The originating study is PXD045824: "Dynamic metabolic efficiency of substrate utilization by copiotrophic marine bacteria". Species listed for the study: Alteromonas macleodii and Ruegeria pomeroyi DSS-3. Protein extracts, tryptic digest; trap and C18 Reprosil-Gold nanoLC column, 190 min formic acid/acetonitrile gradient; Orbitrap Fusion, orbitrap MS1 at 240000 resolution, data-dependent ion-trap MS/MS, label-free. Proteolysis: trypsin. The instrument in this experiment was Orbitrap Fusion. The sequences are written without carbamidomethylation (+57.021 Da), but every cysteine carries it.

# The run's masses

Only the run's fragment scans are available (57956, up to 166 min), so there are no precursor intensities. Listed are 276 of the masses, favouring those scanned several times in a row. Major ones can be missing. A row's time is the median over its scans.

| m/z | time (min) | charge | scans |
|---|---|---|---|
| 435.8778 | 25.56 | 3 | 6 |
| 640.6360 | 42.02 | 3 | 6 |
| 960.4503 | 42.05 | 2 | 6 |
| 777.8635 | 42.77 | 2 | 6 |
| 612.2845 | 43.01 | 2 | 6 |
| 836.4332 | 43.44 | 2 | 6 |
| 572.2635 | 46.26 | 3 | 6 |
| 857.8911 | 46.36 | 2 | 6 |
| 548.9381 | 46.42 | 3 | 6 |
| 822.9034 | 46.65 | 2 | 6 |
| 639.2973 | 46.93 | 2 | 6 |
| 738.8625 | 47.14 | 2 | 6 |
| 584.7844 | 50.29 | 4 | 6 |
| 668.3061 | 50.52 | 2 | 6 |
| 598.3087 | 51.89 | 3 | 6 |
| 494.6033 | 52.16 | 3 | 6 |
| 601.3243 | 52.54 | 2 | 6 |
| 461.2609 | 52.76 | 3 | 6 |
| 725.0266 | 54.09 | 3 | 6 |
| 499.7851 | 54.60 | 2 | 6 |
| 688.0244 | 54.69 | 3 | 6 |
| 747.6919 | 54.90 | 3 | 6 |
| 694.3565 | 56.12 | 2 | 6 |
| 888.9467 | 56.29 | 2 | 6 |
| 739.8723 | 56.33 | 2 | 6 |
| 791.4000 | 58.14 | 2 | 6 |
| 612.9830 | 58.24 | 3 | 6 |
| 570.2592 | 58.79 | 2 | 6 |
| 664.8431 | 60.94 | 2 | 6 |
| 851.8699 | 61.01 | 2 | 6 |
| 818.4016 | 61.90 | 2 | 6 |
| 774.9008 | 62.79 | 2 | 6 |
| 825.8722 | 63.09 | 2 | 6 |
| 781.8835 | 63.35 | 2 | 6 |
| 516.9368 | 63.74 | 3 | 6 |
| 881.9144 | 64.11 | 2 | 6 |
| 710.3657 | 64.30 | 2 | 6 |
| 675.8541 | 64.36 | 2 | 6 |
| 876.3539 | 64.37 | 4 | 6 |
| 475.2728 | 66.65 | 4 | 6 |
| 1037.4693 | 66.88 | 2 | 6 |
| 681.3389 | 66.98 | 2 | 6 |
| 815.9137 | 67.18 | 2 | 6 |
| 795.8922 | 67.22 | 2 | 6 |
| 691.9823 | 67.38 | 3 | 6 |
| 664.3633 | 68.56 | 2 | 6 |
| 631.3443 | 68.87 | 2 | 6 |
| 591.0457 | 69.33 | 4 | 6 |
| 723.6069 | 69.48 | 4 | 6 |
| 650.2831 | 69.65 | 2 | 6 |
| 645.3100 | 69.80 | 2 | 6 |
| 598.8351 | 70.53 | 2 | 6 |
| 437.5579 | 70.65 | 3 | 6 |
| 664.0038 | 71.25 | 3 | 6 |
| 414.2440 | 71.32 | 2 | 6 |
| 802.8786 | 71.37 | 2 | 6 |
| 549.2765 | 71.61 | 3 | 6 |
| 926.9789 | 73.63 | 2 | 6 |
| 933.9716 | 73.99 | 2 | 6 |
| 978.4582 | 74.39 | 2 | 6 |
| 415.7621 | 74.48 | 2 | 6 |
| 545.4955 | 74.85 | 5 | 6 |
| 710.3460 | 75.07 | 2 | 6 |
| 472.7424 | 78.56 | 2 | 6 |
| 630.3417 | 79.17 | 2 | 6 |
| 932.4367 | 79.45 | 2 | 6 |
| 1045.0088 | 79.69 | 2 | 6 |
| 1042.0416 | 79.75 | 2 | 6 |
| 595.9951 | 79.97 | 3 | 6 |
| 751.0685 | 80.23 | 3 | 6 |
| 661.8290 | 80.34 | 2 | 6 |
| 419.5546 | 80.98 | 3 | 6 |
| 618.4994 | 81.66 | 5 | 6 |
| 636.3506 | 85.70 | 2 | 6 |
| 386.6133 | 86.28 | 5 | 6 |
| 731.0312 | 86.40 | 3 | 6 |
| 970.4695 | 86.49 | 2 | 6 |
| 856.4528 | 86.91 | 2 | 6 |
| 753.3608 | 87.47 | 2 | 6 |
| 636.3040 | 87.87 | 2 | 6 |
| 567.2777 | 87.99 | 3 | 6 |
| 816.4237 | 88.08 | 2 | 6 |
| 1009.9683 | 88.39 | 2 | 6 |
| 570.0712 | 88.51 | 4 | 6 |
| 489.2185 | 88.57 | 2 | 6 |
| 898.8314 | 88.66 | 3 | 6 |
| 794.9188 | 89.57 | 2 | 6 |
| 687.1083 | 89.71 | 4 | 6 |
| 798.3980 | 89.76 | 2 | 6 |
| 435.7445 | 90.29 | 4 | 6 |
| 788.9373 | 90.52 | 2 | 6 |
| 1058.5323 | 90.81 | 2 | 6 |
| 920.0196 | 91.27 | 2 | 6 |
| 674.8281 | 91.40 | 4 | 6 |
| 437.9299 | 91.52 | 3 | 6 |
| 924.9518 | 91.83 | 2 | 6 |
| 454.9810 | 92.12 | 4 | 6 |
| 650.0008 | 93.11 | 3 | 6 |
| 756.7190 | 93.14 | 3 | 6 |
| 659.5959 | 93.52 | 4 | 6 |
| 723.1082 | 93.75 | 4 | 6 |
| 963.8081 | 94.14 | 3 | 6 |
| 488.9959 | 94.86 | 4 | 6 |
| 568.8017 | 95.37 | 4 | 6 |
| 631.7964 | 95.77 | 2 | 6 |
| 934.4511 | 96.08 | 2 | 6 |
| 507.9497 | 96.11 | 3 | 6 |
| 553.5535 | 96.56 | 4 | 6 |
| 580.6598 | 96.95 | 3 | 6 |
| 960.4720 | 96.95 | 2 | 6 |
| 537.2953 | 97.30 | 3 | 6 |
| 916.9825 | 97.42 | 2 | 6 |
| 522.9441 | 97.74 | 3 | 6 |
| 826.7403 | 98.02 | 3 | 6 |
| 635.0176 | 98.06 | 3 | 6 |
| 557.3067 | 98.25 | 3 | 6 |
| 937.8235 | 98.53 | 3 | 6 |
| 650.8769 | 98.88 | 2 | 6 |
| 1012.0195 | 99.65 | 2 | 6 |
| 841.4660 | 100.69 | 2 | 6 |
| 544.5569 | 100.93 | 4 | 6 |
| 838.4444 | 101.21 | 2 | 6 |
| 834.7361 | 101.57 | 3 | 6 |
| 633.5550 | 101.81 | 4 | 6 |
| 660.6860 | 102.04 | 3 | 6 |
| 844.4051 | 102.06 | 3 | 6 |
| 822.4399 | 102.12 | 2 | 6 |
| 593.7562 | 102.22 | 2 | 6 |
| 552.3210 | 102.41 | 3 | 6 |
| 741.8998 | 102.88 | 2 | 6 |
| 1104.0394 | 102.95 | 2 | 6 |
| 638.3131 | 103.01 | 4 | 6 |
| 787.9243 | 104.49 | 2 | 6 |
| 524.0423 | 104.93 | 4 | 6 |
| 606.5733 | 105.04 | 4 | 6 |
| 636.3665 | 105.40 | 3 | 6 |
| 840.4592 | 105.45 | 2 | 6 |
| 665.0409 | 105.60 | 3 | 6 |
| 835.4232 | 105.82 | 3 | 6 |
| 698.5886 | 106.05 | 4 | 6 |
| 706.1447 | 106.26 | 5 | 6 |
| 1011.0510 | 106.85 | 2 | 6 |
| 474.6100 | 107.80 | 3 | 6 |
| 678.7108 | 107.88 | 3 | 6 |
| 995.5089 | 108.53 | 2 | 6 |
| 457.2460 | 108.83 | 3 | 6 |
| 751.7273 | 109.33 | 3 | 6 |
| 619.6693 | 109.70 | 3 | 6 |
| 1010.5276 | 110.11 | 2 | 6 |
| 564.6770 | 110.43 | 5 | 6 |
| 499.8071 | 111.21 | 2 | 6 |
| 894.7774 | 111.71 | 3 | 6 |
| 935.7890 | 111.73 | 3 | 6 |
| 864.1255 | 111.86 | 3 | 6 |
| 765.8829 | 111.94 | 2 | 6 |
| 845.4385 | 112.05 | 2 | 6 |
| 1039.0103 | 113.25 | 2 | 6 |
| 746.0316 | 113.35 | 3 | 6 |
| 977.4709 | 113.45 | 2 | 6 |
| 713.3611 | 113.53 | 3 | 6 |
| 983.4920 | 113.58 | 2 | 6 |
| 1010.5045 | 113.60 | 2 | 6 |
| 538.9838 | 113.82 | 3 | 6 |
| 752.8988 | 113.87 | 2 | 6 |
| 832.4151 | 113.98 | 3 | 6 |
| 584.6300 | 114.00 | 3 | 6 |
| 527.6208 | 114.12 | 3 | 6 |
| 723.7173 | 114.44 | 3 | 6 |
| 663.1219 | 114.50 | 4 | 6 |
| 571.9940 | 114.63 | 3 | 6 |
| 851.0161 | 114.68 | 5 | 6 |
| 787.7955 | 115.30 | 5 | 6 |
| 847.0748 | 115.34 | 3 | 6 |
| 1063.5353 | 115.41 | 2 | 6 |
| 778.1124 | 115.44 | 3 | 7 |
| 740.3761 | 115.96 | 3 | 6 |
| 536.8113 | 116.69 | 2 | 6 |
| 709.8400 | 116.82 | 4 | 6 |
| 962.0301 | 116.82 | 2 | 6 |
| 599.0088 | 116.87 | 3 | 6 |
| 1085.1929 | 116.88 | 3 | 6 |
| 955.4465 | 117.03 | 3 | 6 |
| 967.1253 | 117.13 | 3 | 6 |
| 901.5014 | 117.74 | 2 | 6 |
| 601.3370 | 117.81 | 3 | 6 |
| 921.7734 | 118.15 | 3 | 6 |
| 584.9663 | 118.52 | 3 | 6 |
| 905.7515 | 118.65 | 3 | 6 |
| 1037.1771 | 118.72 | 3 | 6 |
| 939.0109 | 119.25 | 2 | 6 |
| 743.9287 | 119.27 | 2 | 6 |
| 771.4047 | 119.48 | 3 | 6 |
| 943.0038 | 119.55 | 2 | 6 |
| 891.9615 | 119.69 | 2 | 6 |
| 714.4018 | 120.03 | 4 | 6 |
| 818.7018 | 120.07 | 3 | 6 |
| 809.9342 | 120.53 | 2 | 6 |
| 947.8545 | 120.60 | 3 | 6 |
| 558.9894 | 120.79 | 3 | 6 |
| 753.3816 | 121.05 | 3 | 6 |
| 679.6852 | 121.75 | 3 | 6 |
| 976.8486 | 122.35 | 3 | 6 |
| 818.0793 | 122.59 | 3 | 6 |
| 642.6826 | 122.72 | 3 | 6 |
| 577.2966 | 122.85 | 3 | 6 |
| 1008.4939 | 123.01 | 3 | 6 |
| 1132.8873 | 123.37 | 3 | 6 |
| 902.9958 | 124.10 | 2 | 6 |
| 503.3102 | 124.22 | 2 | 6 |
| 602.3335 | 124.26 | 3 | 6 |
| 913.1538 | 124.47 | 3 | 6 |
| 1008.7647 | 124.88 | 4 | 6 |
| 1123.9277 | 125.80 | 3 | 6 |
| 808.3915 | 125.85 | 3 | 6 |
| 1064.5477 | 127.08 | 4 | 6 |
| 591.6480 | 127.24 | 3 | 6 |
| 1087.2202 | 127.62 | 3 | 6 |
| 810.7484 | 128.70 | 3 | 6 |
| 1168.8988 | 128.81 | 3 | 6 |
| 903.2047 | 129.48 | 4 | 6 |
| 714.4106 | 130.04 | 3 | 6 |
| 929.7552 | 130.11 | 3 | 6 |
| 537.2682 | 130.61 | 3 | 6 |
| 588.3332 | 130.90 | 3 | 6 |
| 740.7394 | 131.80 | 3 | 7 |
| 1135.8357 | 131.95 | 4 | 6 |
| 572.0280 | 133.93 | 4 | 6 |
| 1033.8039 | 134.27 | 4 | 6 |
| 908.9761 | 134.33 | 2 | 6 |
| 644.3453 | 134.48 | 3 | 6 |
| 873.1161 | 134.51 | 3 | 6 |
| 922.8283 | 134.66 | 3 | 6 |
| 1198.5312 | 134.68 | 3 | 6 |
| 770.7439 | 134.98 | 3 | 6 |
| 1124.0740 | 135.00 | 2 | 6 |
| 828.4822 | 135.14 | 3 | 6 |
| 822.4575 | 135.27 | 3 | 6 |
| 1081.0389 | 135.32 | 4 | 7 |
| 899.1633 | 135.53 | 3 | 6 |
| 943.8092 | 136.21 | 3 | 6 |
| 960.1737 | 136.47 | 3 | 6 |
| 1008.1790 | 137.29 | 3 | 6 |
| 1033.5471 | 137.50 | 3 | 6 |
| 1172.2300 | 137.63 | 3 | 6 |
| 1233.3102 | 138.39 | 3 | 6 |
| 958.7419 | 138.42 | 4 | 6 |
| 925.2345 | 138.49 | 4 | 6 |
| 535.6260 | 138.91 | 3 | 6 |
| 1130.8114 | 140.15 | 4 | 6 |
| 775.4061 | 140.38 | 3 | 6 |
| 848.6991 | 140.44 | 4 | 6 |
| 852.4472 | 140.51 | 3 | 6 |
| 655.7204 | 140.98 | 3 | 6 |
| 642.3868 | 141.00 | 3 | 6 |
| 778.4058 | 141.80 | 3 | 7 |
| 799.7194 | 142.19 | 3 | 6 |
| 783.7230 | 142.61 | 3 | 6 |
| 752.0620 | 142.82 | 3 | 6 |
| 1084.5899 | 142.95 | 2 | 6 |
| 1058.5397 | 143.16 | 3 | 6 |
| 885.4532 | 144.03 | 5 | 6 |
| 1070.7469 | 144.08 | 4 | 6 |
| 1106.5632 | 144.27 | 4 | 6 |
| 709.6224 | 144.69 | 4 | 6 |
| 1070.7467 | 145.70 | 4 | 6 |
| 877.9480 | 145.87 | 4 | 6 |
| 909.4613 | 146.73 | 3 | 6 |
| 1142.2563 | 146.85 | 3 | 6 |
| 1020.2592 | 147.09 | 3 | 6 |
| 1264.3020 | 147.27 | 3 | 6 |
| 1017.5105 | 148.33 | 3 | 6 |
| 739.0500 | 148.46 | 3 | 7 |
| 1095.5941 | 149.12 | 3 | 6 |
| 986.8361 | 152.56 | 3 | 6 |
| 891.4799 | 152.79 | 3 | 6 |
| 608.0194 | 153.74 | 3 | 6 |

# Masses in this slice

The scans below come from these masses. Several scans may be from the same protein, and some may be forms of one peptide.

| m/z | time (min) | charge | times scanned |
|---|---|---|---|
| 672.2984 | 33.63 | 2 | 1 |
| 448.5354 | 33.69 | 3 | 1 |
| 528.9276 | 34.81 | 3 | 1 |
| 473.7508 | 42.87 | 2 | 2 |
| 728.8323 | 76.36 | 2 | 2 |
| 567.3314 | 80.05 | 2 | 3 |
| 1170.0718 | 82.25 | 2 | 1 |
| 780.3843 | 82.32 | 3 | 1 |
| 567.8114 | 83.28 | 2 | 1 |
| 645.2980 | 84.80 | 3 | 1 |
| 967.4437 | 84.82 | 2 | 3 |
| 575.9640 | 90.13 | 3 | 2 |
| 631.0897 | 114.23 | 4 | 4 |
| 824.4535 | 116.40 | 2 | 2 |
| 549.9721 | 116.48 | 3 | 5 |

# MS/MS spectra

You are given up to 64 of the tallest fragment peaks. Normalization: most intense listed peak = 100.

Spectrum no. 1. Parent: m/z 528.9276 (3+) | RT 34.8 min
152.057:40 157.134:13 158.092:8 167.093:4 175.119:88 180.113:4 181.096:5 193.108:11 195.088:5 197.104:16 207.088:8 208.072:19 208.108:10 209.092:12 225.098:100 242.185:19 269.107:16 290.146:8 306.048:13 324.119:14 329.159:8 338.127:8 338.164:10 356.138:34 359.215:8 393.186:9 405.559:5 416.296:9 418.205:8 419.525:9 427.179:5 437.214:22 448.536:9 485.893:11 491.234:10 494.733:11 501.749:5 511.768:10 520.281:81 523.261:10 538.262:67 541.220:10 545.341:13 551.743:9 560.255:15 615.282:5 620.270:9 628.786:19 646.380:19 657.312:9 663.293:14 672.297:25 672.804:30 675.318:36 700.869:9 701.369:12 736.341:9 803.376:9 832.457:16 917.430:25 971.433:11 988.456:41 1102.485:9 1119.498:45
Fragment matches: 175.119: y1; 290.146: y2; 437.214: y3; 538.262: y4; 675.318: y5; 338.164: y5^2+; 803.376: y6; 917.430: y7; 988.456: y8; 494.733: y8^2+; 1119.498: y9; 560.255: y9^2+; 628.786: y10^2+; 419.525: y10^3+; 672.297: y11^2+; 448.536: y11^3+; 736.341: y12^2+; 491.234: y12^3+; 242.185: b2; 158.092: y1-17; 657.312: y5-18; 329.159: y5-18^2+; 393.186: y6-18^2+; 971.433: y8-17; 1102.485: y9-17; 551.743: y9-17^2+; 620.270: y10-17^2+; 663.293: y11-18^2+; 197.104: internal-SH-28; 207.088: internal-SH-18; 225.098: internal-SH; 269.107: internal-HM; 338.127: internal-SHM-18; 356.138: internal-SHM; 672.804: y11^2+ isotope
Putative IDs:
- LKSHMANQHTFDR (confidence 50%)
- IKSHMANQHTFDR (confidence 50%)

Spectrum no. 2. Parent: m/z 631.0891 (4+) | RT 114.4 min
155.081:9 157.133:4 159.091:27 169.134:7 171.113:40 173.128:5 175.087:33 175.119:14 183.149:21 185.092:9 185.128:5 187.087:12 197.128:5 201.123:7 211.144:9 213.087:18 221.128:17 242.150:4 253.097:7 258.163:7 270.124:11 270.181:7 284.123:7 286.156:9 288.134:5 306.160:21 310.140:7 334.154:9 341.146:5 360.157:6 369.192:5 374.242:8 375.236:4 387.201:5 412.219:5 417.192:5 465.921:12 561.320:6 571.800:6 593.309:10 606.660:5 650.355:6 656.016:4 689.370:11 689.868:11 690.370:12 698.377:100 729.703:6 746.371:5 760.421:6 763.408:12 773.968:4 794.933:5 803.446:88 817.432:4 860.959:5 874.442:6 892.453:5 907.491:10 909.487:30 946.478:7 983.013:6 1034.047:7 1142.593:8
Fragment matches: 175.119: y1; 763.408: y6; 892.453: y7; 593.309: y9^2+; 698.377: y11^2+; 465.921: y11^3+; 803.446: y13^2+; 860.959: y14^2+; 909.487: y15^2+; 606.660: y15^3+; 983.013: y16^2+; 689.370: y17^3+; 817.432: y20^3+; 171.113: b2; 270.181: b3; 874.442: y7-18; 689.868: y11-17^2+; 794.933: y13-17^2+; 183.149: internal-PI-28; 185.092: internal-PD-28; 211.144: internal-PI; 213.087: internal-PD; 270.124: internal-WT-18; 286.156: internal-VW; 288.134: internal-WT; 310.140: internal-PDP; 360.157: internal-FPD; 369.192: internal-VWT-18; 387.201: internal-VWT; 159.091: imm W; 690.370: y11-17^2+ isotope
Putative IDs:
- AVVWTFPDPIPLHREPLYTNR (confidence 99%)

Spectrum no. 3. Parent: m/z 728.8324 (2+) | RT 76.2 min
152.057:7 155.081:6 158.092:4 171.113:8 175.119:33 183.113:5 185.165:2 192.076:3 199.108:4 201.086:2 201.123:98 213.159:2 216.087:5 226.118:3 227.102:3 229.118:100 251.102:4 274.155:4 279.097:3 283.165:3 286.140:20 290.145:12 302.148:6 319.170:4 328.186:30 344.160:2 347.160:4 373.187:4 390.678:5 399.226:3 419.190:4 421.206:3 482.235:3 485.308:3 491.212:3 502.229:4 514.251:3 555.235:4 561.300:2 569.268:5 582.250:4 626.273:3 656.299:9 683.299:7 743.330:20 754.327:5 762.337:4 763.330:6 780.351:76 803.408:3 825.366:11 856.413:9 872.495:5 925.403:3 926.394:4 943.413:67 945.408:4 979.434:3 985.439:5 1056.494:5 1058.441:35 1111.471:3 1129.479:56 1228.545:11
Fragment matches: 175.119: y1; 290.145: y2; 419.190: y3; 582.250: y4; 683.299: y5; 780.351: y6; 390.678: y6^2+; 943.413: y7; 1058.441: y8; 1129.479: y9; 1228.545: y10; 229.118: b2; 328.186: b3; 399.226: b4; 514.251: b5; 158.092: y1-17; 762.337: y6-18; 763.330: y6-17; 925.403: y7-18; 926.394: y7-17; 1111.471: y9-18; 201.123: a2; 171.113: internal-VA; 185.165: internal-LV-28; 199.108: internal-PT; 213.159: internal-LV; 251.102: internal-DY-28; 279.097: internal-DY; 286.140: internal-VAD; 491.212: internal-PTYE
Putative IDs:
- DLVADYPTYEDR (confidence 99%)
Likely interfering peptide: MASHQAQAPGFAELSSSYSGR, 3+, precursor 728.00. Ions: 319.170: y3; 482.235: y4; 555.235: b5; 569.268: y5; 626.273: b6; 656.299: y6; 743.330: y7; 754.327: b7; 825.366: b8; 856.413: y8; 979.434: b10; 1056.494: y10

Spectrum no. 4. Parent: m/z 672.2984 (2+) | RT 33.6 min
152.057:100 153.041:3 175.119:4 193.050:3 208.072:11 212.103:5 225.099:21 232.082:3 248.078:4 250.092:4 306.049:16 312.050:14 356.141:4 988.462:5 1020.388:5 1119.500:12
Fragment matches: 175.119: y1; 988.462: y8; 1119.500: y9; 225.099: b2; 356.141: b3
Putative IDs:
- SHMANQHTFDR (confidence 90%)

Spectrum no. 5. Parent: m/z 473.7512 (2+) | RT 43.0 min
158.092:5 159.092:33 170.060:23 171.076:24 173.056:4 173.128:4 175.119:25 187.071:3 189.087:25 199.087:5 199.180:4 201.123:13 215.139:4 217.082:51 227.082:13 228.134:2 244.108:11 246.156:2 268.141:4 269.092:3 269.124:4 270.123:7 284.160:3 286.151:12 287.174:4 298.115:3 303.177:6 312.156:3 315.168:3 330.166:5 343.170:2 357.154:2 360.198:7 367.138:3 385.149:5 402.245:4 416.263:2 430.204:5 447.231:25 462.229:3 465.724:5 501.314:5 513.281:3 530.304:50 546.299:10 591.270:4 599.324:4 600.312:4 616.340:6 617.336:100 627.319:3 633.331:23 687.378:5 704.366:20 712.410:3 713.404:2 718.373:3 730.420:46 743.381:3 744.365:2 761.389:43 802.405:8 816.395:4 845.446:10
Fragment matches: 175.119: y1; 303.177: y2; 416.263: y3; 530.304: y5; 617.336: y6; 730.420: y7; 845.446: y8; 217.082: b2; 330.166: b3; 158.092: y1-17; 286.151: y2-17; 513.281: y5-17; 599.324: y6-18; 600.312: y6-17; 712.410: y7-18; 312.156: b3-18; 189.087: a2; 173.128: internal-LS-28; 201.123: internal-LS; 228.134: internal-GGI; 315.168: internal-LSGG
Putative IDs:
- TDLSGGIQR (confidence 99%)
Likely interfering peptide: WGASVSGQR, 2+, precursor 474.24. Ions: 244.108: b2; 360.198: y3; 447.231: y4; 546.299: y5; 633.331: y6; 704.366: y7; 761.389: y8

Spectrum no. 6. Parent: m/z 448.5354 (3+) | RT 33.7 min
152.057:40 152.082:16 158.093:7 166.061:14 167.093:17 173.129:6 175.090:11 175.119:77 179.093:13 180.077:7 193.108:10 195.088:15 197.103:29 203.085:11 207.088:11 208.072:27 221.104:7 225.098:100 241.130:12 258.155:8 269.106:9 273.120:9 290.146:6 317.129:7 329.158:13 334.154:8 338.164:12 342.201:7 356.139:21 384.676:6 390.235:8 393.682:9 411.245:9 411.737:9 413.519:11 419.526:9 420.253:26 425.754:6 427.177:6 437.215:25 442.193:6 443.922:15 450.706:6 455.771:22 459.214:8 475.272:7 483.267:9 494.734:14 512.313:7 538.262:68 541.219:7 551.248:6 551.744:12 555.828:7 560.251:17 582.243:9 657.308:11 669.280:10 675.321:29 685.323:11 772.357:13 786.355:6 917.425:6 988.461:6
Same neutral mass as scan 4, at another charge and at about the same time. The peaks in common include that scan's b2, b3, y1 and y8.
Fragment matches: 175.119: y1; 290.146: y2; 437.215: y3; 538.262: y4; 675.321: y5; 338.164: y5^2+; 917.425: y7; 459.214: y7^2+; 988.461: y8; 494.734: y8^2+; 560.251: y9^2+; 419.526: y10^3+; 225.098: b2; 356.139: b3; 427.177: b4; 541.219: b5; 669.280: b6; 158.093: y1-17; 273.120: y2-17; 657.308: y5-18; 329.158: y5-18^2+; 786.355: y6-17; 393.682: y6-17^2+; 450.706: y7-17^2+; 551.248: y9-18^2+; 551.744: y9-17^2+; 207.088: b2-18; 197.103: a2; 175.090: internal-MA-28; 203.085: internal-MA; 269.106: internal-HM; 317.129: internal-MAN
Putative IDs:
- SHMANQHTFDR (confidence 99%)

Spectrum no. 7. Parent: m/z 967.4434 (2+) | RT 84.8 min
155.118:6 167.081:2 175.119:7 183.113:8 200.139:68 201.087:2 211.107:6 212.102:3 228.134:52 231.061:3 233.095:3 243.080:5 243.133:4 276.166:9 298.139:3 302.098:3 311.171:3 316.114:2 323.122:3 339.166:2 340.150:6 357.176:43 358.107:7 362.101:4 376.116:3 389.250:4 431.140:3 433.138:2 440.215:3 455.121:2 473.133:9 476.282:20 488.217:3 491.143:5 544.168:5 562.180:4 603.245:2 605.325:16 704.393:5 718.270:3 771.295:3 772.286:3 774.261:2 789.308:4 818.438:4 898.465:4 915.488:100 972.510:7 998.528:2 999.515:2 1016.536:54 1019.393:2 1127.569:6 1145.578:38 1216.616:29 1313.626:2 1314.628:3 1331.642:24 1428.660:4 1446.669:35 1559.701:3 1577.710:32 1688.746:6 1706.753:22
Fragment matches: 175.119: y1; 276.166: y2; 389.250: y3; 476.282: y4; 605.325: y5; 704.393: y6; 818.438: y7; 915.488: y8; 1016.536: y9; 1145.578: y10; 1216.616: y11; 1331.642: y12; 1446.669: y13; 1577.710: y14; 1706.753: y15; 228.134: b2; 357.176: b3; 488.217: b4; 603.245: b5; 718.270: b6; 789.308: b7; 1019.393: b9; 898.465: y8-17; 998.528: y9-18; 999.515: y9-17; 1127.569: y10-18; 1313.626: y12-18; 1314.628: y12-17; 1428.660: y13-18; 1559.701: y14-18; 1688.746: y15-18; 211.107: b2-17; 339.166: b3-18; 340.150: b3-17; 771.295: b7-18; 772.286: b7-17; 200.139: a2; 201.087: internal-AE; 212.102: internal-PN; 231.061: internal-DD; 243.133: internal-IE; 302.098: internal-DDA; 311.171: internal-PNV; 316.114: internal-DAE; 358.107: internal-EMD-18; 362.101: internal-MDD; 376.116: internal-EMD; 431.140: internal-DDAE; 433.138: internal-MDDA; 440.215: internal-PNVE; 491.143: internal-EMDD
Putative IDs:
- NIEMDDAETPNVESITR (confidence 99%)

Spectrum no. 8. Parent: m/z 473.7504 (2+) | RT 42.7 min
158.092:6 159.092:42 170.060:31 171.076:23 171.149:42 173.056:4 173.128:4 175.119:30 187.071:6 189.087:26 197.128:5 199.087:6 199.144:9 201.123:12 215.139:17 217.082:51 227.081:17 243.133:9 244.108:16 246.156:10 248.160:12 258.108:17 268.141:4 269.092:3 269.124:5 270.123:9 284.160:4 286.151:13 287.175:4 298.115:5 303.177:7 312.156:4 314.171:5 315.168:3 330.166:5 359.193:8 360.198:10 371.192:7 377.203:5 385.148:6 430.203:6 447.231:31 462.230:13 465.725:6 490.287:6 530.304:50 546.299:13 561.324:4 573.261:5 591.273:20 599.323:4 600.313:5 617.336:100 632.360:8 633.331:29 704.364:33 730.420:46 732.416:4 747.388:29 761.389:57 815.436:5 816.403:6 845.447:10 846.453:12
Same precursor as scan 5 and at about the same time. Shared peaks include scan 5's b2, b3, y1, y2, y5, y6, y7 and y8.
Fragment matches: 175.119: y1; 303.177: y2; 530.304: y5; 617.336: y6; 730.420: y7; 845.447: y8; 217.082: b2; 330.166: b3; 158.092: y1-17; 286.151: y2-17; 599.323: y6-18; 600.313: y6-17; 312.156: b3-18; 189.087: a2; 315.168: internal-LSGG
Putative IDs:
- TDLSGGIQR (confidence 99%)
Likely interfering peptide: VVDAALETK, 2+, precursor 473.27. Ions: 199.144: b2; 248.160: y2; 314.171: b3; 377.203: y3; 490.287: y4; 561.324: y5; 632.360: y6; 747.388: y7; 846.453: y8

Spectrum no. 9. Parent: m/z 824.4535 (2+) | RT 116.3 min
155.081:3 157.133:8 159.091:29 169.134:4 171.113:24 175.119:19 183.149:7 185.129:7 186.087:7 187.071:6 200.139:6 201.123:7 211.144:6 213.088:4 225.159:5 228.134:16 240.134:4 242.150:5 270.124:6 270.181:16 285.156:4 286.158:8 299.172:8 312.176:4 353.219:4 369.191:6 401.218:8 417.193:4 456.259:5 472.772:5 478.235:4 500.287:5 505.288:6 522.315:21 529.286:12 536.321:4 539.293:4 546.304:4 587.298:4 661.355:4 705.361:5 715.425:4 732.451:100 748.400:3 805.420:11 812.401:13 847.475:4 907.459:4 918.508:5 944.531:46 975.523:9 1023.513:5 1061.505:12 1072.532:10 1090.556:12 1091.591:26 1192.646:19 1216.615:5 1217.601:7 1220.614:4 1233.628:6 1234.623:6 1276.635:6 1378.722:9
Compared with scan 2, this peptide measures about 873.43 Da lighter. Recurring here: scan 2's b2, b3 and y1. Moved by the same mass, divided by the ion's charge: scan 2's y15^2+ to 472.772 (y8^2+ here), y16^2+ to 546.304 (y9^2+ here).
Fragment matches: 175.119: y1; 312.176: y2; 522.315: y4; 732.451: y6; 847.475: y7; 944.531: y8; 472.772: y8^2+; 1091.591: y9; 546.304: y9^2+; 1192.646: y10; 1378.722: y11; 171.113: b2; 270.181: b3; 456.259: b4; 505.288: y4-17; 715.425: y6-17; 539.293: b5-18; 183.149: internal-PI-28; 211.144: internal-PI; 213.088: internal-PD; 159.091: imm W
Putative IDs:
- AVVWTFPDPIPLHR (confidence 99%)

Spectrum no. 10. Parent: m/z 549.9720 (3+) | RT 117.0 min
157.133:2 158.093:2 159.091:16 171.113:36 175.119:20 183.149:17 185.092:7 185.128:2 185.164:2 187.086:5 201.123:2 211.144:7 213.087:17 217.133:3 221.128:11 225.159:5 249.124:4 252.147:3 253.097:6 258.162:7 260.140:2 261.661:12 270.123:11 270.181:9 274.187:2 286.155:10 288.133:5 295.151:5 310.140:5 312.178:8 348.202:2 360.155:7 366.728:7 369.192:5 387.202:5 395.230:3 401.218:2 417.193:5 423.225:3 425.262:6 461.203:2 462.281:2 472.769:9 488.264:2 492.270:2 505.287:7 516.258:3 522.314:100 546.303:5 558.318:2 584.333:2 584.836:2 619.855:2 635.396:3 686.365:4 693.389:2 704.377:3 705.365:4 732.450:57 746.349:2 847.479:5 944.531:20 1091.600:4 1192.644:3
Same neutral mass as scan 9, at another charge. Shared peaks include that scan's y4, y6, y7, y8, y8^2+, y9, y9^2+ and y10.
Fragment matches: 175.119: y1; 312.178: y2; 425.262: y3; 522.314: y4; 261.661: y4^2+; 635.396: y5; 732.450: y6; 366.728: y6^2+; 847.479: y7; 944.531: y8; 472.769: y8^2+; 1091.600: y9; 546.303: y9^2+; 1192.644: y10; 171.113: b2; 270.181: b3; 704.377: b6; 158.093: y1-17; 295.151: y2-17; 505.287: y4-17; 686.365: b6-18; 183.149: internal-PI-28; 185.092: internal-PD-28; 211.144: internal-PI; 213.087: internal-PD; 221.128: internal-TF-28; 249.124: internal-TF; 258.162: internal-VW-28; 260.140: internal-WT-28; 270.123: internal-WT-18; 286.155: internal-VW; 288.133: internal-WT; 310.140: internal-PDP; 348.202: internal-PLH; 360.155: internal-FPD; 369.192: internal-VWT-18; 387.202: internal-VWT; 423.225: internal-PDPI; 461.203: internal-TFPD; 159.091: imm W
Putative IDs:
- AVVWTFPDPIPLHR (confidence 99%)

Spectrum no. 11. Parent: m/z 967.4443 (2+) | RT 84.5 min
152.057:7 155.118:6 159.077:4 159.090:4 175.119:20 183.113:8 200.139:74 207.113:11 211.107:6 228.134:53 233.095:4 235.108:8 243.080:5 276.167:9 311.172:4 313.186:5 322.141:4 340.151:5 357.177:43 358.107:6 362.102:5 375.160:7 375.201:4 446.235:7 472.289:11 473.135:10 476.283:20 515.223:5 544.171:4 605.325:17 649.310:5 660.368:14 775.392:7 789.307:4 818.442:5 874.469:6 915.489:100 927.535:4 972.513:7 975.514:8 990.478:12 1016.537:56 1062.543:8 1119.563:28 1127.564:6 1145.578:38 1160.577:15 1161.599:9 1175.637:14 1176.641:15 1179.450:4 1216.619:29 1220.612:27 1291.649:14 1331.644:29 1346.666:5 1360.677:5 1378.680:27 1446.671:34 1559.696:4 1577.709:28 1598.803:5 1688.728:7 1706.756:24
Same precursor as scan 7 and at about the same time. Shared peaks include that scan's y8, y9, y10, y11, y12, y13, y14 and y15.
Fragment matches: 175.119: y1; 276.167: y2; 476.283: y4; 605.325: y5; 818.442: y7; 915.489: y8; 1016.537: y9; 1145.578: y10; 1216.619: y11; 1331.644: y12; 1446.671: y13; 1577.709: y14; 1706.756: y15; 228.134: b2; 357.177: b3; 789.307: b7; 1127.564: y10-18; 1559.696: y14-18; 1688.728: y15-18; 211.107: b2-17; 340.151: b3-17; 200.139: a2; 311.172: internal-PNV; 362.102: internal-MDD
Putative IDs:
- NIEMDDAETPNVESITR (confidence 99%)

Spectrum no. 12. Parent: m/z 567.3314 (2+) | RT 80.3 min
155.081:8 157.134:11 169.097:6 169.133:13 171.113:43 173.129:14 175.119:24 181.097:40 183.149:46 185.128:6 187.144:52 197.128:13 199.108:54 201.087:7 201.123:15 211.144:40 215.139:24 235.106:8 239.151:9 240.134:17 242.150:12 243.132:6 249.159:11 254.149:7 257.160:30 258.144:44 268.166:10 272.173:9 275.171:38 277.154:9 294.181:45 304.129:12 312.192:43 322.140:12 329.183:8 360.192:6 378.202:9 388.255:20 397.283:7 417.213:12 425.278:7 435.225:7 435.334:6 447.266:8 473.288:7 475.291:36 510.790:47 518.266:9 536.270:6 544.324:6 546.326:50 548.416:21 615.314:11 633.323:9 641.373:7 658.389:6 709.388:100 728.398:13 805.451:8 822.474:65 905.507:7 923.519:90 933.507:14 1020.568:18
Fragment matches: 275.171: y2; 388.255: y3; 475.291: y4; 546.326: y5; 709.388: y6; 822.474: y7; 923.519: y8; 1020.568: y9; 510.790: y9^2+; 211.144: b2; 312.192: b3; 425.278: b4; 257.160: y2-18; 258.144: y2-17; 805.451: y7-17; 905.507: y8-18; 294.181: b3-18; 728.398: b7-18; 183.149: a2; 397.283: a4; 171.113: internal-PT-28; 173.129: internal-SI-28; 181.097: internal-PT-18; 187.144: internal-TL-28; 197.128: internal-TL-18; 199.108: internal-PT; 201.123: internal-SI; 215.139: internal-TL; 235.106: internal-YA; 242.150: internal-IQ; 249.159: internal-LY-28; 277.154: internal-LY; 304.129: internal-YAS-18; 322.140: internal-YAS; 329.183: internal-SIQ; 360.192: internal-TLY-18; 378.202: internal-TLY; 435.225: internal-LYAS; 633.323: internal-PTLYAS
Putative IDs:
- LPTLYASIQK (confidence 99%)

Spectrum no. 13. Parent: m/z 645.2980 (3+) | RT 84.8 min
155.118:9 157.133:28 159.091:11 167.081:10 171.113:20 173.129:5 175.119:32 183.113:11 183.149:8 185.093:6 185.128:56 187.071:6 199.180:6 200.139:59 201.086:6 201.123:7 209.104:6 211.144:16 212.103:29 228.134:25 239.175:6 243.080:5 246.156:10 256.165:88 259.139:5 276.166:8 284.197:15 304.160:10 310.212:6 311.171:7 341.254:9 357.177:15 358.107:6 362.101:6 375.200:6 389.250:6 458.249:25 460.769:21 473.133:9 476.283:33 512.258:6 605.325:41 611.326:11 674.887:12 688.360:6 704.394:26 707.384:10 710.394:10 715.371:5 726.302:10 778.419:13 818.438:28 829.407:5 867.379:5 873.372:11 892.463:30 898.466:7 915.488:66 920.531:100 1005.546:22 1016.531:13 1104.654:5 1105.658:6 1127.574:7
Same neutral mass as scan 7, at another charge and at about the same time. Shared peaks include that scan's y2, y3, y4, y5, y6, y7, y8 and y9.
Fragment matches: 175.119: y1; 276.166: y2; 389.250: y3; 476.283: y4; 605.325: y5; 704.394: y6; 818.438: y7; 915.488: y8; 458.249: y8^2+; 1016.531: y9; 228.134: b2; 357.177: b3; 259.139: y2-17; 898.466: y8-17; 1127.574: y10-18; 200.139: a2; 311.171: internal-PNV; 362.101: internal-MDD
Putative IDs:
- NIEMDDAETPNVESITR (confidence 99%)
Likely interfering peptide: VAILNANYIAAR, 2+, precursor 644.87. Ions: 171.113: b2; 246.156: y2; 284.197: b3; 707.384: y6; 778.419: y7; 892.463: y8; 1005.546: y9

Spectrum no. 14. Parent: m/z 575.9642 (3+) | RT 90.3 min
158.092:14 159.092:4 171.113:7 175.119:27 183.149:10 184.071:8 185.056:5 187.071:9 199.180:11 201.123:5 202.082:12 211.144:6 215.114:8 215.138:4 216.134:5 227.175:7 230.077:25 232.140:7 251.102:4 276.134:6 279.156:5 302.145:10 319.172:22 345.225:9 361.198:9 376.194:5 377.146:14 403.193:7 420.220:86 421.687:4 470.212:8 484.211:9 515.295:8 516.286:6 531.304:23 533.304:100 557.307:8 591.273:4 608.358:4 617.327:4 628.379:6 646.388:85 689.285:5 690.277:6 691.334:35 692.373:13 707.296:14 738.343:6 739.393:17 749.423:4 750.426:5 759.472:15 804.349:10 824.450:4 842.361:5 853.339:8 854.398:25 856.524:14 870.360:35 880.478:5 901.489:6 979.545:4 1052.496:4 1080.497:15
Fragment matches: 175.119: y1; 232.140: y2; 319.172: y3; 420.220: y4; 533.304: y5; 646.388: y6; 759.472: y7; 856.524: y8; 230.077: b2; 377.146: b3; 707.296: b6; 870.360: b7; 484.211: b8^2+; 1080.497: b9; 158.092: y1-17; 215.114: y2-17; 302.145: y3-17; 403.193: y4-17; 515.295: y5-18; 628.379: y6-18; 689.285: b6-18; 690.277: b6-17; 853.339: b7-17; 202.082: a2; 183.149: internal-PI-28; 199.180: internal-II-28; 211.144: internal-PI; 215.138: internal-LT; 216.134: internal-SK; 227.175: internal-II
Putative IDs:
- NDFSKDYPIILTSGR (confidence 99%)

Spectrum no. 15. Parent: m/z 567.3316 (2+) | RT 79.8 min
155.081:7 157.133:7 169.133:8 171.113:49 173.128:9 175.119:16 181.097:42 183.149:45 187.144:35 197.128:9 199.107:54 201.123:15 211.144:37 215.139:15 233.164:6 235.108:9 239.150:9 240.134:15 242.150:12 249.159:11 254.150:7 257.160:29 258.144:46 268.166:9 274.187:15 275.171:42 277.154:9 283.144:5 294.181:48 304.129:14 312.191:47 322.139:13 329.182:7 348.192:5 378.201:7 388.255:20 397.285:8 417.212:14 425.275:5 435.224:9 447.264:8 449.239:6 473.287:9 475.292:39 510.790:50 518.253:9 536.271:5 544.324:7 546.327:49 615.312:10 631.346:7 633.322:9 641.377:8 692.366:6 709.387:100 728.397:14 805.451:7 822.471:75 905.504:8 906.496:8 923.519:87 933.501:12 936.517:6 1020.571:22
Same precursor as scan 12. Recurring here: scan 12's y3, y4, y5, y6, y7, y8, y9 and y9^2+.
Fragment matches: 275.171: y2; 388.255: y3; 475.292: y4; 546.327: y5; 709.387: y6; 822.471: y7; 923.519: y8; 1020.571: y9; 510.790: y9^2+; 211.144: b2; 312.191: b3; 425.275: b4; 257.160: y2-18; 258.144: y2-17; 692.366: y6-17; 805.451: y7-17; 905.504: y8-18; 906.496: y8-17; 294.181: b3-18; 728.397: b7-18; 183.149: a2; 171.113: internal-PT-28; 173.128: internal-SI-28; 181.097: internal-PT-18; 187.144: internal-TL-28; 197.128: internal-TL-18; 199.107: internal-PT; 201.123: internal-SI; 215.139: internal-TL; 235.108: internal-YA; 242.150: internal-IQ; 249.159: internal-LY-28; 277.154: internal-LY; 304.129: internal-YAS-18; 322.139: internal-YAS; 329.182: internal-SIQ; 348.192: internal-LYA; 378.201: internal-TLY; 435.224: internal-LYAS; 449.239: internal-TLYA; 633.322: internal-PTLYAS
Putative IDs:
- LPTLYASIQK (confidence 99%)

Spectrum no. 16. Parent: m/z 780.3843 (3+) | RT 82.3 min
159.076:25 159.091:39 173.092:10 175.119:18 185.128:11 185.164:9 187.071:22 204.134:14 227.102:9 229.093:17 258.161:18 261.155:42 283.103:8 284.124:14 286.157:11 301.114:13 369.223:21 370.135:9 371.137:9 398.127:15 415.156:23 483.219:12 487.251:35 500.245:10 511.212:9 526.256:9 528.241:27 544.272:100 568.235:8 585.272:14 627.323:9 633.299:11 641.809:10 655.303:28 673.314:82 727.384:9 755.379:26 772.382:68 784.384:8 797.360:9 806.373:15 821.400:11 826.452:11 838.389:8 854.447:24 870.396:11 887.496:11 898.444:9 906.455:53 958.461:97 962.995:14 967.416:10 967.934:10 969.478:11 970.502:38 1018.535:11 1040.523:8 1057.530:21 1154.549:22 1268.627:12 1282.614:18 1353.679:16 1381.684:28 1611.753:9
Fragment matches: 204.134: y2; 261.155: y3; 487.251: y5; 544.272: y6; 673.314: y7; 772.382: y8; 958.461: y9; 1057.530: y10; 821.400: y15^2+; 906.455: y17^2+; 962.995: y18^2+; 187.071: b2; 301.114: b3; 415.156: b4; 528.241: b5; 854.447: b8; 969.478: b9; 1154.549: b11; 1282.614: b12; 641.809: b12^2+; 1381.684: b13; 784.384: b14^2+; 898.444: b16^2+; 526.256: y6-18; 655.303: y7-18; 283.103: b3-18; 398.127: b4-17; 511.212: b5-17; 568.235: b6-17; 633.299: b12-17^2+; 159.076: a2; 500.245: a5; 826.452: a8; 1353.679: a13; 227.102: internal-PE; 229.093: internal-NN; 258.161: internal-VW-28; 284.124: internal-EGP; 286.157: internal-VW; 159.091: imm W
Putative IDs:
- DANNLGIRDGQQVWVEGPEGGK (confidence 99%)

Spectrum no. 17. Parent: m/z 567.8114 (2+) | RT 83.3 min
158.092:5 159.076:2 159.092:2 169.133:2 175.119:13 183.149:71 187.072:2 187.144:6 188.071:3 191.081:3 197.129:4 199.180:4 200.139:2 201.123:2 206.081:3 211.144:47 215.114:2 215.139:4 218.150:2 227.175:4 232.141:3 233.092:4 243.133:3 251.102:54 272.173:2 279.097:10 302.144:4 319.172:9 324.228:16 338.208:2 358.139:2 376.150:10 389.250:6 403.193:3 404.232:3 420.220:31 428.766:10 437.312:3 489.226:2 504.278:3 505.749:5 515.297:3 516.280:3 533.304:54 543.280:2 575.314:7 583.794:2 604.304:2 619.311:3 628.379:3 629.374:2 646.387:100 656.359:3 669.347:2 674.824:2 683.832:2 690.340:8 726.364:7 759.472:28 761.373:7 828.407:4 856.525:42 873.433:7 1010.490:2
Against scan 14, this peptide measures about 591.26 Da lighter. Recurring here: scan 14's y1, y2, y3, y4, y5, y6, y7 and y8. Moved by the same mass: scan 14's b7 to 279.097 (b2 here).
Fragment matches: 175.119: y1; 232.141: y2; 319.172: y3; 420.220: y4; 533.304: y5; 646.387: y6; 759.472: y7; 856.525: y8; 428.766: y8^2+; 279.097: b2; 376.150: b3; 158.092: y1-17; 215.114: y2-17; 302.144: y3-17; 403.193: y4-17; 515.297: y5-18; 516.280: y5-17; 628.379: y6-18; 358.139: b3-18; 251.102: a2; 183.149: internal-PI-28; 187.144: internal-LT-28; 197.129: internal-LT-18; 199.180: internal-II-28; 211.144: internal-PI; 215.139: internal-LT; 227.175: internal-II; 324.228: internal-PII; 437.312: internal-PIIL
Putative IDs:
- DYPIILTSGR (confidence 99%)

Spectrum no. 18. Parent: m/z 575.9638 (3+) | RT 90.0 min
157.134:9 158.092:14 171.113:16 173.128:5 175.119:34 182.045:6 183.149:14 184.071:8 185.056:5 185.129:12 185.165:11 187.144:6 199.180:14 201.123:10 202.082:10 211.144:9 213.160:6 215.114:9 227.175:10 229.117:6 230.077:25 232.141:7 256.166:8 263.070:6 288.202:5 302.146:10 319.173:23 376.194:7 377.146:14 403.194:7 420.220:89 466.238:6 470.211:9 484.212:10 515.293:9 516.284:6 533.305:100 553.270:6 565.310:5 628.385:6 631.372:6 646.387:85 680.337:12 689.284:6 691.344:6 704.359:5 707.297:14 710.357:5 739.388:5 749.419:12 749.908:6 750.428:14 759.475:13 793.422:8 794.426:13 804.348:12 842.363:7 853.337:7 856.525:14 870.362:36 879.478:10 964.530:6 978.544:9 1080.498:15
The same precursor as scan 14 and at about the same time. The peaks in common include scan 14's y1, y2, y3, y4, y5, y6, y7 and y8.
Fragment matches: 175.119: y1; 232.141: y2; 319.173: y3; 420.220: y4; 533.305: y5; 646.387: y6; 759.475: y7; 856.525: y8; 230.077: b2; 377.146: b3; 707.297: b6; 870.362: b7; 484.212: b8^2+; 1080.498: b9; 704.359: b12^2+; 158.092: y1-17; 215.114: y2-17; 302.146: y3-17; 403.194: y4-17; 515.293: y5-18; 689.284: b6-18; 853.337: b7-17; 202.082: a2; 842.363: a7; 183.149: internal-PI-28; 199.180: internal-II-28; 211.144: internal-PI; 227.175: internal-II
Putative IDs:
- NDFSKDYPIILTSGR (confidence 99%)

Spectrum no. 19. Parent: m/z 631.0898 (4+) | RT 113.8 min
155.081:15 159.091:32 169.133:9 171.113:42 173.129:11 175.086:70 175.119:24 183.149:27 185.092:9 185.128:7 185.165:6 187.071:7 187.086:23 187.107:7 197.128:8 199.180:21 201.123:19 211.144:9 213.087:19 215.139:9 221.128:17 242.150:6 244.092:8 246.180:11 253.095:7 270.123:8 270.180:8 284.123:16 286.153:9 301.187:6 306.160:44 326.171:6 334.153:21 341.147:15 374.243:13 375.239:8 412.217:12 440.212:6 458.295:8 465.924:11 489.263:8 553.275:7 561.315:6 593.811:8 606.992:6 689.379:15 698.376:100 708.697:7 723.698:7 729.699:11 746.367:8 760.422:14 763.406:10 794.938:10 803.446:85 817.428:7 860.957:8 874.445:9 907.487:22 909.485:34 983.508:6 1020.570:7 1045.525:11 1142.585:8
Same precursor as scan 2. Shared peaks include that scan's y1, y6, y11^2+, y11^3+, y13^2+, y14^2+, y15^2+ and y20^3+.
Fragment matches: 175.119: y1; 553.275: y4; 763.406: y6; 698.376: y11^2+; 465.924: y11^3+; 803.446: y13^2+; 860.957: y14^2+; 909.485: y15^2+; 817.428: y20^3+; 171.113: b2; 270.180: b3; 874.445: y7-18; 794.938: y13-17^2+; 326.171: internal-DPI; 159.091: imm W
Putative IDs:
- AVVWTFPDPIPLHREPLYTNR (confidence 99%)
Likely interfering peptide: FWPGEGVGMGKDHTIFATVDGAVK, 4+, precursor 630.56. Ions: 246.180: y2; 334.153: b2; 489.263: y5; 689.379: y7; 760.422: y8; 907.487: y9; 1020.570: y10

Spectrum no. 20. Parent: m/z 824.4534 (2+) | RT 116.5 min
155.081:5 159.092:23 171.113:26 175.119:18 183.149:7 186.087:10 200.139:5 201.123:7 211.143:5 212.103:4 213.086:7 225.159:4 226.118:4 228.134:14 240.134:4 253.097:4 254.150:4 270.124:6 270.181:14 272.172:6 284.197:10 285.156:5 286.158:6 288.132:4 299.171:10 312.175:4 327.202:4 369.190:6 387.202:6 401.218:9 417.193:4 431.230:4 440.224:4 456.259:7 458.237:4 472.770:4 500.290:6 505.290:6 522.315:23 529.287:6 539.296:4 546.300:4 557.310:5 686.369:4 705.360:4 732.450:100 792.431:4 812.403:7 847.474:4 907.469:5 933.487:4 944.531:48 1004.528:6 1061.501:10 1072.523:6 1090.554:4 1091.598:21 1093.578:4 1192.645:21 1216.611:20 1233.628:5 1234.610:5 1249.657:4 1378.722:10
Same precursor as scan 9 and at about the same time. The peaks in common include that scan's y6, y7, y8, y8^2+, y9, y9^2+, y10 and y11.
Fragment matches: 175.119: y1; 312.175: y2; 522.315: y4; 732.450: y6; 847.474: y7; 944.531: y8; 472.770: y8^2+; 1091.598: y9; 546.300: y9^2+; 1192.645: y10; 1378.722: y11; 171.113: b2; 270.181: b3; 456.259: b4; 557.310: b5; 505.290: y4-17; 539.296: b5-18; 686.369: b6-18; 183.149: internal-PI-28; 211.143: internal-PI; 213.086: internal-PD; 270.124: internal-WT-18; 288.132: internal-WT; 369.190: internal-VWT-18; 387.202: internal-VWT; 159.092: imm W
Putative IDs:
- AVVWTFPDPIPLHR (confidence 99%)
Likely interfering peptide: IGLM[Oxidation]PDAGGTWFLPR, 2+, precursor 823.92. Ions: 272.172: y2; 284.197: b3; 431.230: b4; 933.487: y8; 1004.528: y9; 1216.611: y11

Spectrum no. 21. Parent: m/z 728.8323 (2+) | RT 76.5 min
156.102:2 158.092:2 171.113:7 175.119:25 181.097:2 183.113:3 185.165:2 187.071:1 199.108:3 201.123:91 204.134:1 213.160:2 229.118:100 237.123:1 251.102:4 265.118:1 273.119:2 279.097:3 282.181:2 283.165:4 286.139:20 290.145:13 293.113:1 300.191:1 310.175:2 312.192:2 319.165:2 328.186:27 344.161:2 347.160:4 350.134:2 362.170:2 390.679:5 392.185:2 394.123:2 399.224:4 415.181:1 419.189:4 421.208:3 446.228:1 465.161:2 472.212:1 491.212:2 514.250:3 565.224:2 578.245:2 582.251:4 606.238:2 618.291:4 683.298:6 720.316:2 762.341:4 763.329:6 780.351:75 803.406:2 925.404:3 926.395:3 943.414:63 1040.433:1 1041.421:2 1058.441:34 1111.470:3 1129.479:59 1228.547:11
Same precursor as scan 3 and at about the same time. The peaks in common include that scan's y4, y5, y6, y6^2+, y7, y8, y9 and y10.
Fragment matches: 175.119: y1; 290.145: y2; 419.189: y3; 582.251: y4; 683.298: y5; 780.351: y6; 390.679: y6^2+; 943.414: y7; 472.212: y7^2+; 1058.441: y8; 1129.479: y9; 1228.547: y10; 229.118: b2; 328.186: b3; 399.224: b4; 514.250: b5; 158.092: y1-17; 273.119: y2-17; 565.224: y4-17; 762.341: y6-18; 763.329: y6-17; 925.404: y7-18; 926.395: y7-17; 1040.433: y8-18; 1041.421: y8-17; 1111.470: y9-18; 310.175: b3-18; 201.123: a2; 300.191: a3; 720.316: prec-17^2+; 171.113: internal-VA; 181.097: internal-PT-18; 185.165: internal-LV-28; 187.071: internal-AD; 199.108: internal-PT; 213.160: internal-LV; 237.123: internal-TY-28; 251.102: internal-DY-28; 265.118: internal-TY; 279.097: internal-DY; 286.139: internal-VAD; 293.113: internal-YE; 344.161: internal-YPT-18; 350.134: internal-ADY; 362.170: internal-YPT; 491.212: internal-PTYE; 606.238: internal-PTYED
Putative IDs:
- DLVADYPTYEDR (confidence 99%)

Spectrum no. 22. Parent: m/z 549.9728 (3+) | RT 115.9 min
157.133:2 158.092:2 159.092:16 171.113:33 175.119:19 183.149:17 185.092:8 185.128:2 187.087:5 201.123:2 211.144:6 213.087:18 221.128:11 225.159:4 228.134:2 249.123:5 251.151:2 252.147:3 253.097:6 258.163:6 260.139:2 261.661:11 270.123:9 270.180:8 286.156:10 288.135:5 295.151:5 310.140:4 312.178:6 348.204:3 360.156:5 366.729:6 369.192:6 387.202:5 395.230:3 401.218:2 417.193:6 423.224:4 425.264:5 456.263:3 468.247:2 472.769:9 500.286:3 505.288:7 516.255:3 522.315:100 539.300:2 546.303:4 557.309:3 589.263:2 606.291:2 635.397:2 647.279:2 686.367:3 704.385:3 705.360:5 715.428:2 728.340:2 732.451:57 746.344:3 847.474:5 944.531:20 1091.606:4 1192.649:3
The same precursor as scan 10. Shared peaks include scan 10's y6, y6^2+, y7, y8, y8^2+, y9, y9^2+ and y10.
Fragment matches: 175.119: y1; 312.178: y2; 425.264: y3; 522.315: y4; 261.661: y4^2+; 635.397: y5; 732.451: y6; 366.729: y6^2+; 847.474: y7; 944.531: y8; 472.769: y8^2+; 1091.606: y9; 546.303: y9^2+; 1192.649: y10; 171.113: b2; 270.180: b3; 456.263: b4; 557.309: b5; 158.092: y1-17; 295.151: y2-17; 505.288: y4-17; 715.428: y6-17; 539.300: b5-18; 686.367: b6-18; 183.149: internal-PI-28; 185.092: internal-PD-28; 211.144: internal-PI; 213.087: internal-PD; 221.128: internal-TF-28; 249.123: internal-TF; 251.151: internal-LH; 260.139: internal-WT-28; 270.123: internal-WT-18; 286.156: internal-VW; 288.135: internal-WT; 310.140: internal-PDP; 348.204: internal-PLH; 360.156: internal-FPD; 369.192: internal-VWT-18; 387.202: internal-VWT; 423.224: internal-PDPI; 159.092: imm W
Putative IDs:
- AVVWTFPDPIPLHR (confidence 99%)

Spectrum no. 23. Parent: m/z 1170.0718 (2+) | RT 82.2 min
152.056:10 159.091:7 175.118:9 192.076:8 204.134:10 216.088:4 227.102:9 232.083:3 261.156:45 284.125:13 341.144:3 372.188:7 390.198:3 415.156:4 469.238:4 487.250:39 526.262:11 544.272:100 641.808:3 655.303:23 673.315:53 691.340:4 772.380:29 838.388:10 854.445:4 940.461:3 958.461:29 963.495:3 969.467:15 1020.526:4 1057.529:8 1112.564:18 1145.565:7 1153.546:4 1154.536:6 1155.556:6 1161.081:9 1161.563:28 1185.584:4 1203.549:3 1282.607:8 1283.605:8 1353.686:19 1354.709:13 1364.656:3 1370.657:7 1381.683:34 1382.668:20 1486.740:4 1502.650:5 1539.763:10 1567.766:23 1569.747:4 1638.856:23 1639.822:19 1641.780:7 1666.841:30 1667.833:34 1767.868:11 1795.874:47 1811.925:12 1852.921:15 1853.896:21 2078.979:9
The same neutral mass as scan 16, at another charge and at about the same time. Shared peaks include scan 16's y2, y3, y5, y6, y7, y8, y9 and y10.
Fragment matches: 204.134: y2; 261.156: y3; 390.198: y4; 487.250: y5; 544.272: y6; 673.315: y7; 772.380: y8; 958.461: y9; 1057.529: y10; 1185.584: y11; 1370.657: y13; 1641.780: y15; 1811.925: y17; 1112.564: y21^2+; 415.156: b4; 854.445: b8; 969.467: b9; 1154.536: b11; 1282.607: b12; 641.808: b12^2+; 1381.683: b13; 691.340: b13^2+; 1567.766: b14; 1666.841: b15; 1795.874: b16; 2078.979: b19; 372.188: y4-18; 469.238: y5-18; 526.262: y6-18; 655.303: y7-18; 940.461: y9-18; 1364.656: b13-17; 1353.686: a13; 1539.763: a14; 1767.868: a16; 1161.081: prec-18^2+; 1161.563: prec-17^2+; 227.102: internal-PE; 284.125: internal-EGP; 341.144: internal-GPEG; 159.091: imm W; 1283.605: b12 isotope; 1667.833: b15 isotope
Putative IDs:
- DANNLGIRDGQQVWVEGPEGGK (confidence 99%)

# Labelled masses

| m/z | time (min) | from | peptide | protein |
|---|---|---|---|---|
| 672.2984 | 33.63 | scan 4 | SHMANQHTFDR | Formate dehydrogenase, alpha subunit, putative (Q5LSH2) |
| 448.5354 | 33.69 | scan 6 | SHMANQHTFDR | Formate dehydrogenase, alpha subunit, putative (Q5LSH2) |
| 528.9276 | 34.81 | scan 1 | LKSHMANQHTFDR (I or L uncertain) | Formate dehydrogenase, alpha subunit, putative (Q5LSH2) |
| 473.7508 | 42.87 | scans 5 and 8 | TDLSGGIQR | Formate dehydrogenase, alpha subunit, putative (Q5LSH2) |
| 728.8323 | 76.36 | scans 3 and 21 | DLVADYPTYEDR | Formate dehydrogenase, alpha subunit, putative (Q5LSH2) |
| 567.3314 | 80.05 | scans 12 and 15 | LPTLYASIQK | Formate dehydrogenase, alpha subunit, putative (Q5LSH2) |
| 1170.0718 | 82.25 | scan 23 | DANNLGIRDGQQVWVEGPEGGK | Formate dehydrogenase, alpha subunit, putative (Q5LSH2) |
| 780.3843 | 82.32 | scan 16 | DANNLGIRDGQQVWVEGPEGGK | Formate dehydrogenase, alpha subunit, putative (Q5LSH2) |
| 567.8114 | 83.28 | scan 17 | DYPIILTSGR | Formate dehydrogenase, alpha subunit, putative (Q5LSH2) |
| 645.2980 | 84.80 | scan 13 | NIEMDDAETPNVESITR | Formate dehydrogenase, alpha subunit, putative (Q5LSH2) |
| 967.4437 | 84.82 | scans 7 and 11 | NIEMDDAETPNVESITR | Formate dehydrogenase, alpha subunit, putative (Q5LSH2) |
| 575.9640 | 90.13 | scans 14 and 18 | NDFSKDYPIILTSGR | Formate dehydrogenase, alpha subunit, putative (Q5LSH2) |
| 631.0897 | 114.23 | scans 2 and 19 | AVVWTFPDPIPLHREPLYTNR | Formate dehydrogenase, alpha subunit, putative (Q5LSH2) |
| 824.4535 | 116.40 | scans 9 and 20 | AVVWTFPDPIPLHR | Formate dehydrogenase, alpha subunit, putative (Q5LSH2) |
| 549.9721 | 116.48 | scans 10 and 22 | AVVWTFPDPIPLHR | Formate dehydrogenase, alpha subunit, putative (Q5LSH2) |

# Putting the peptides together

- Scans 1, 2, 3, 4, 5, 6, 7, 8, 9, 10, 11, 12, 13, 14, 15, 16, 17, 18, 19, 20, 21, 22 and 23: 11 peptides of Formate dehydrogenase, alpha subunit, putative (SPO1796, Q5LSH2). These scans cover residues 587-603, 622-634, 749-757, 774-794, 796-807, 812-836 and 868-889 of its 964 residues.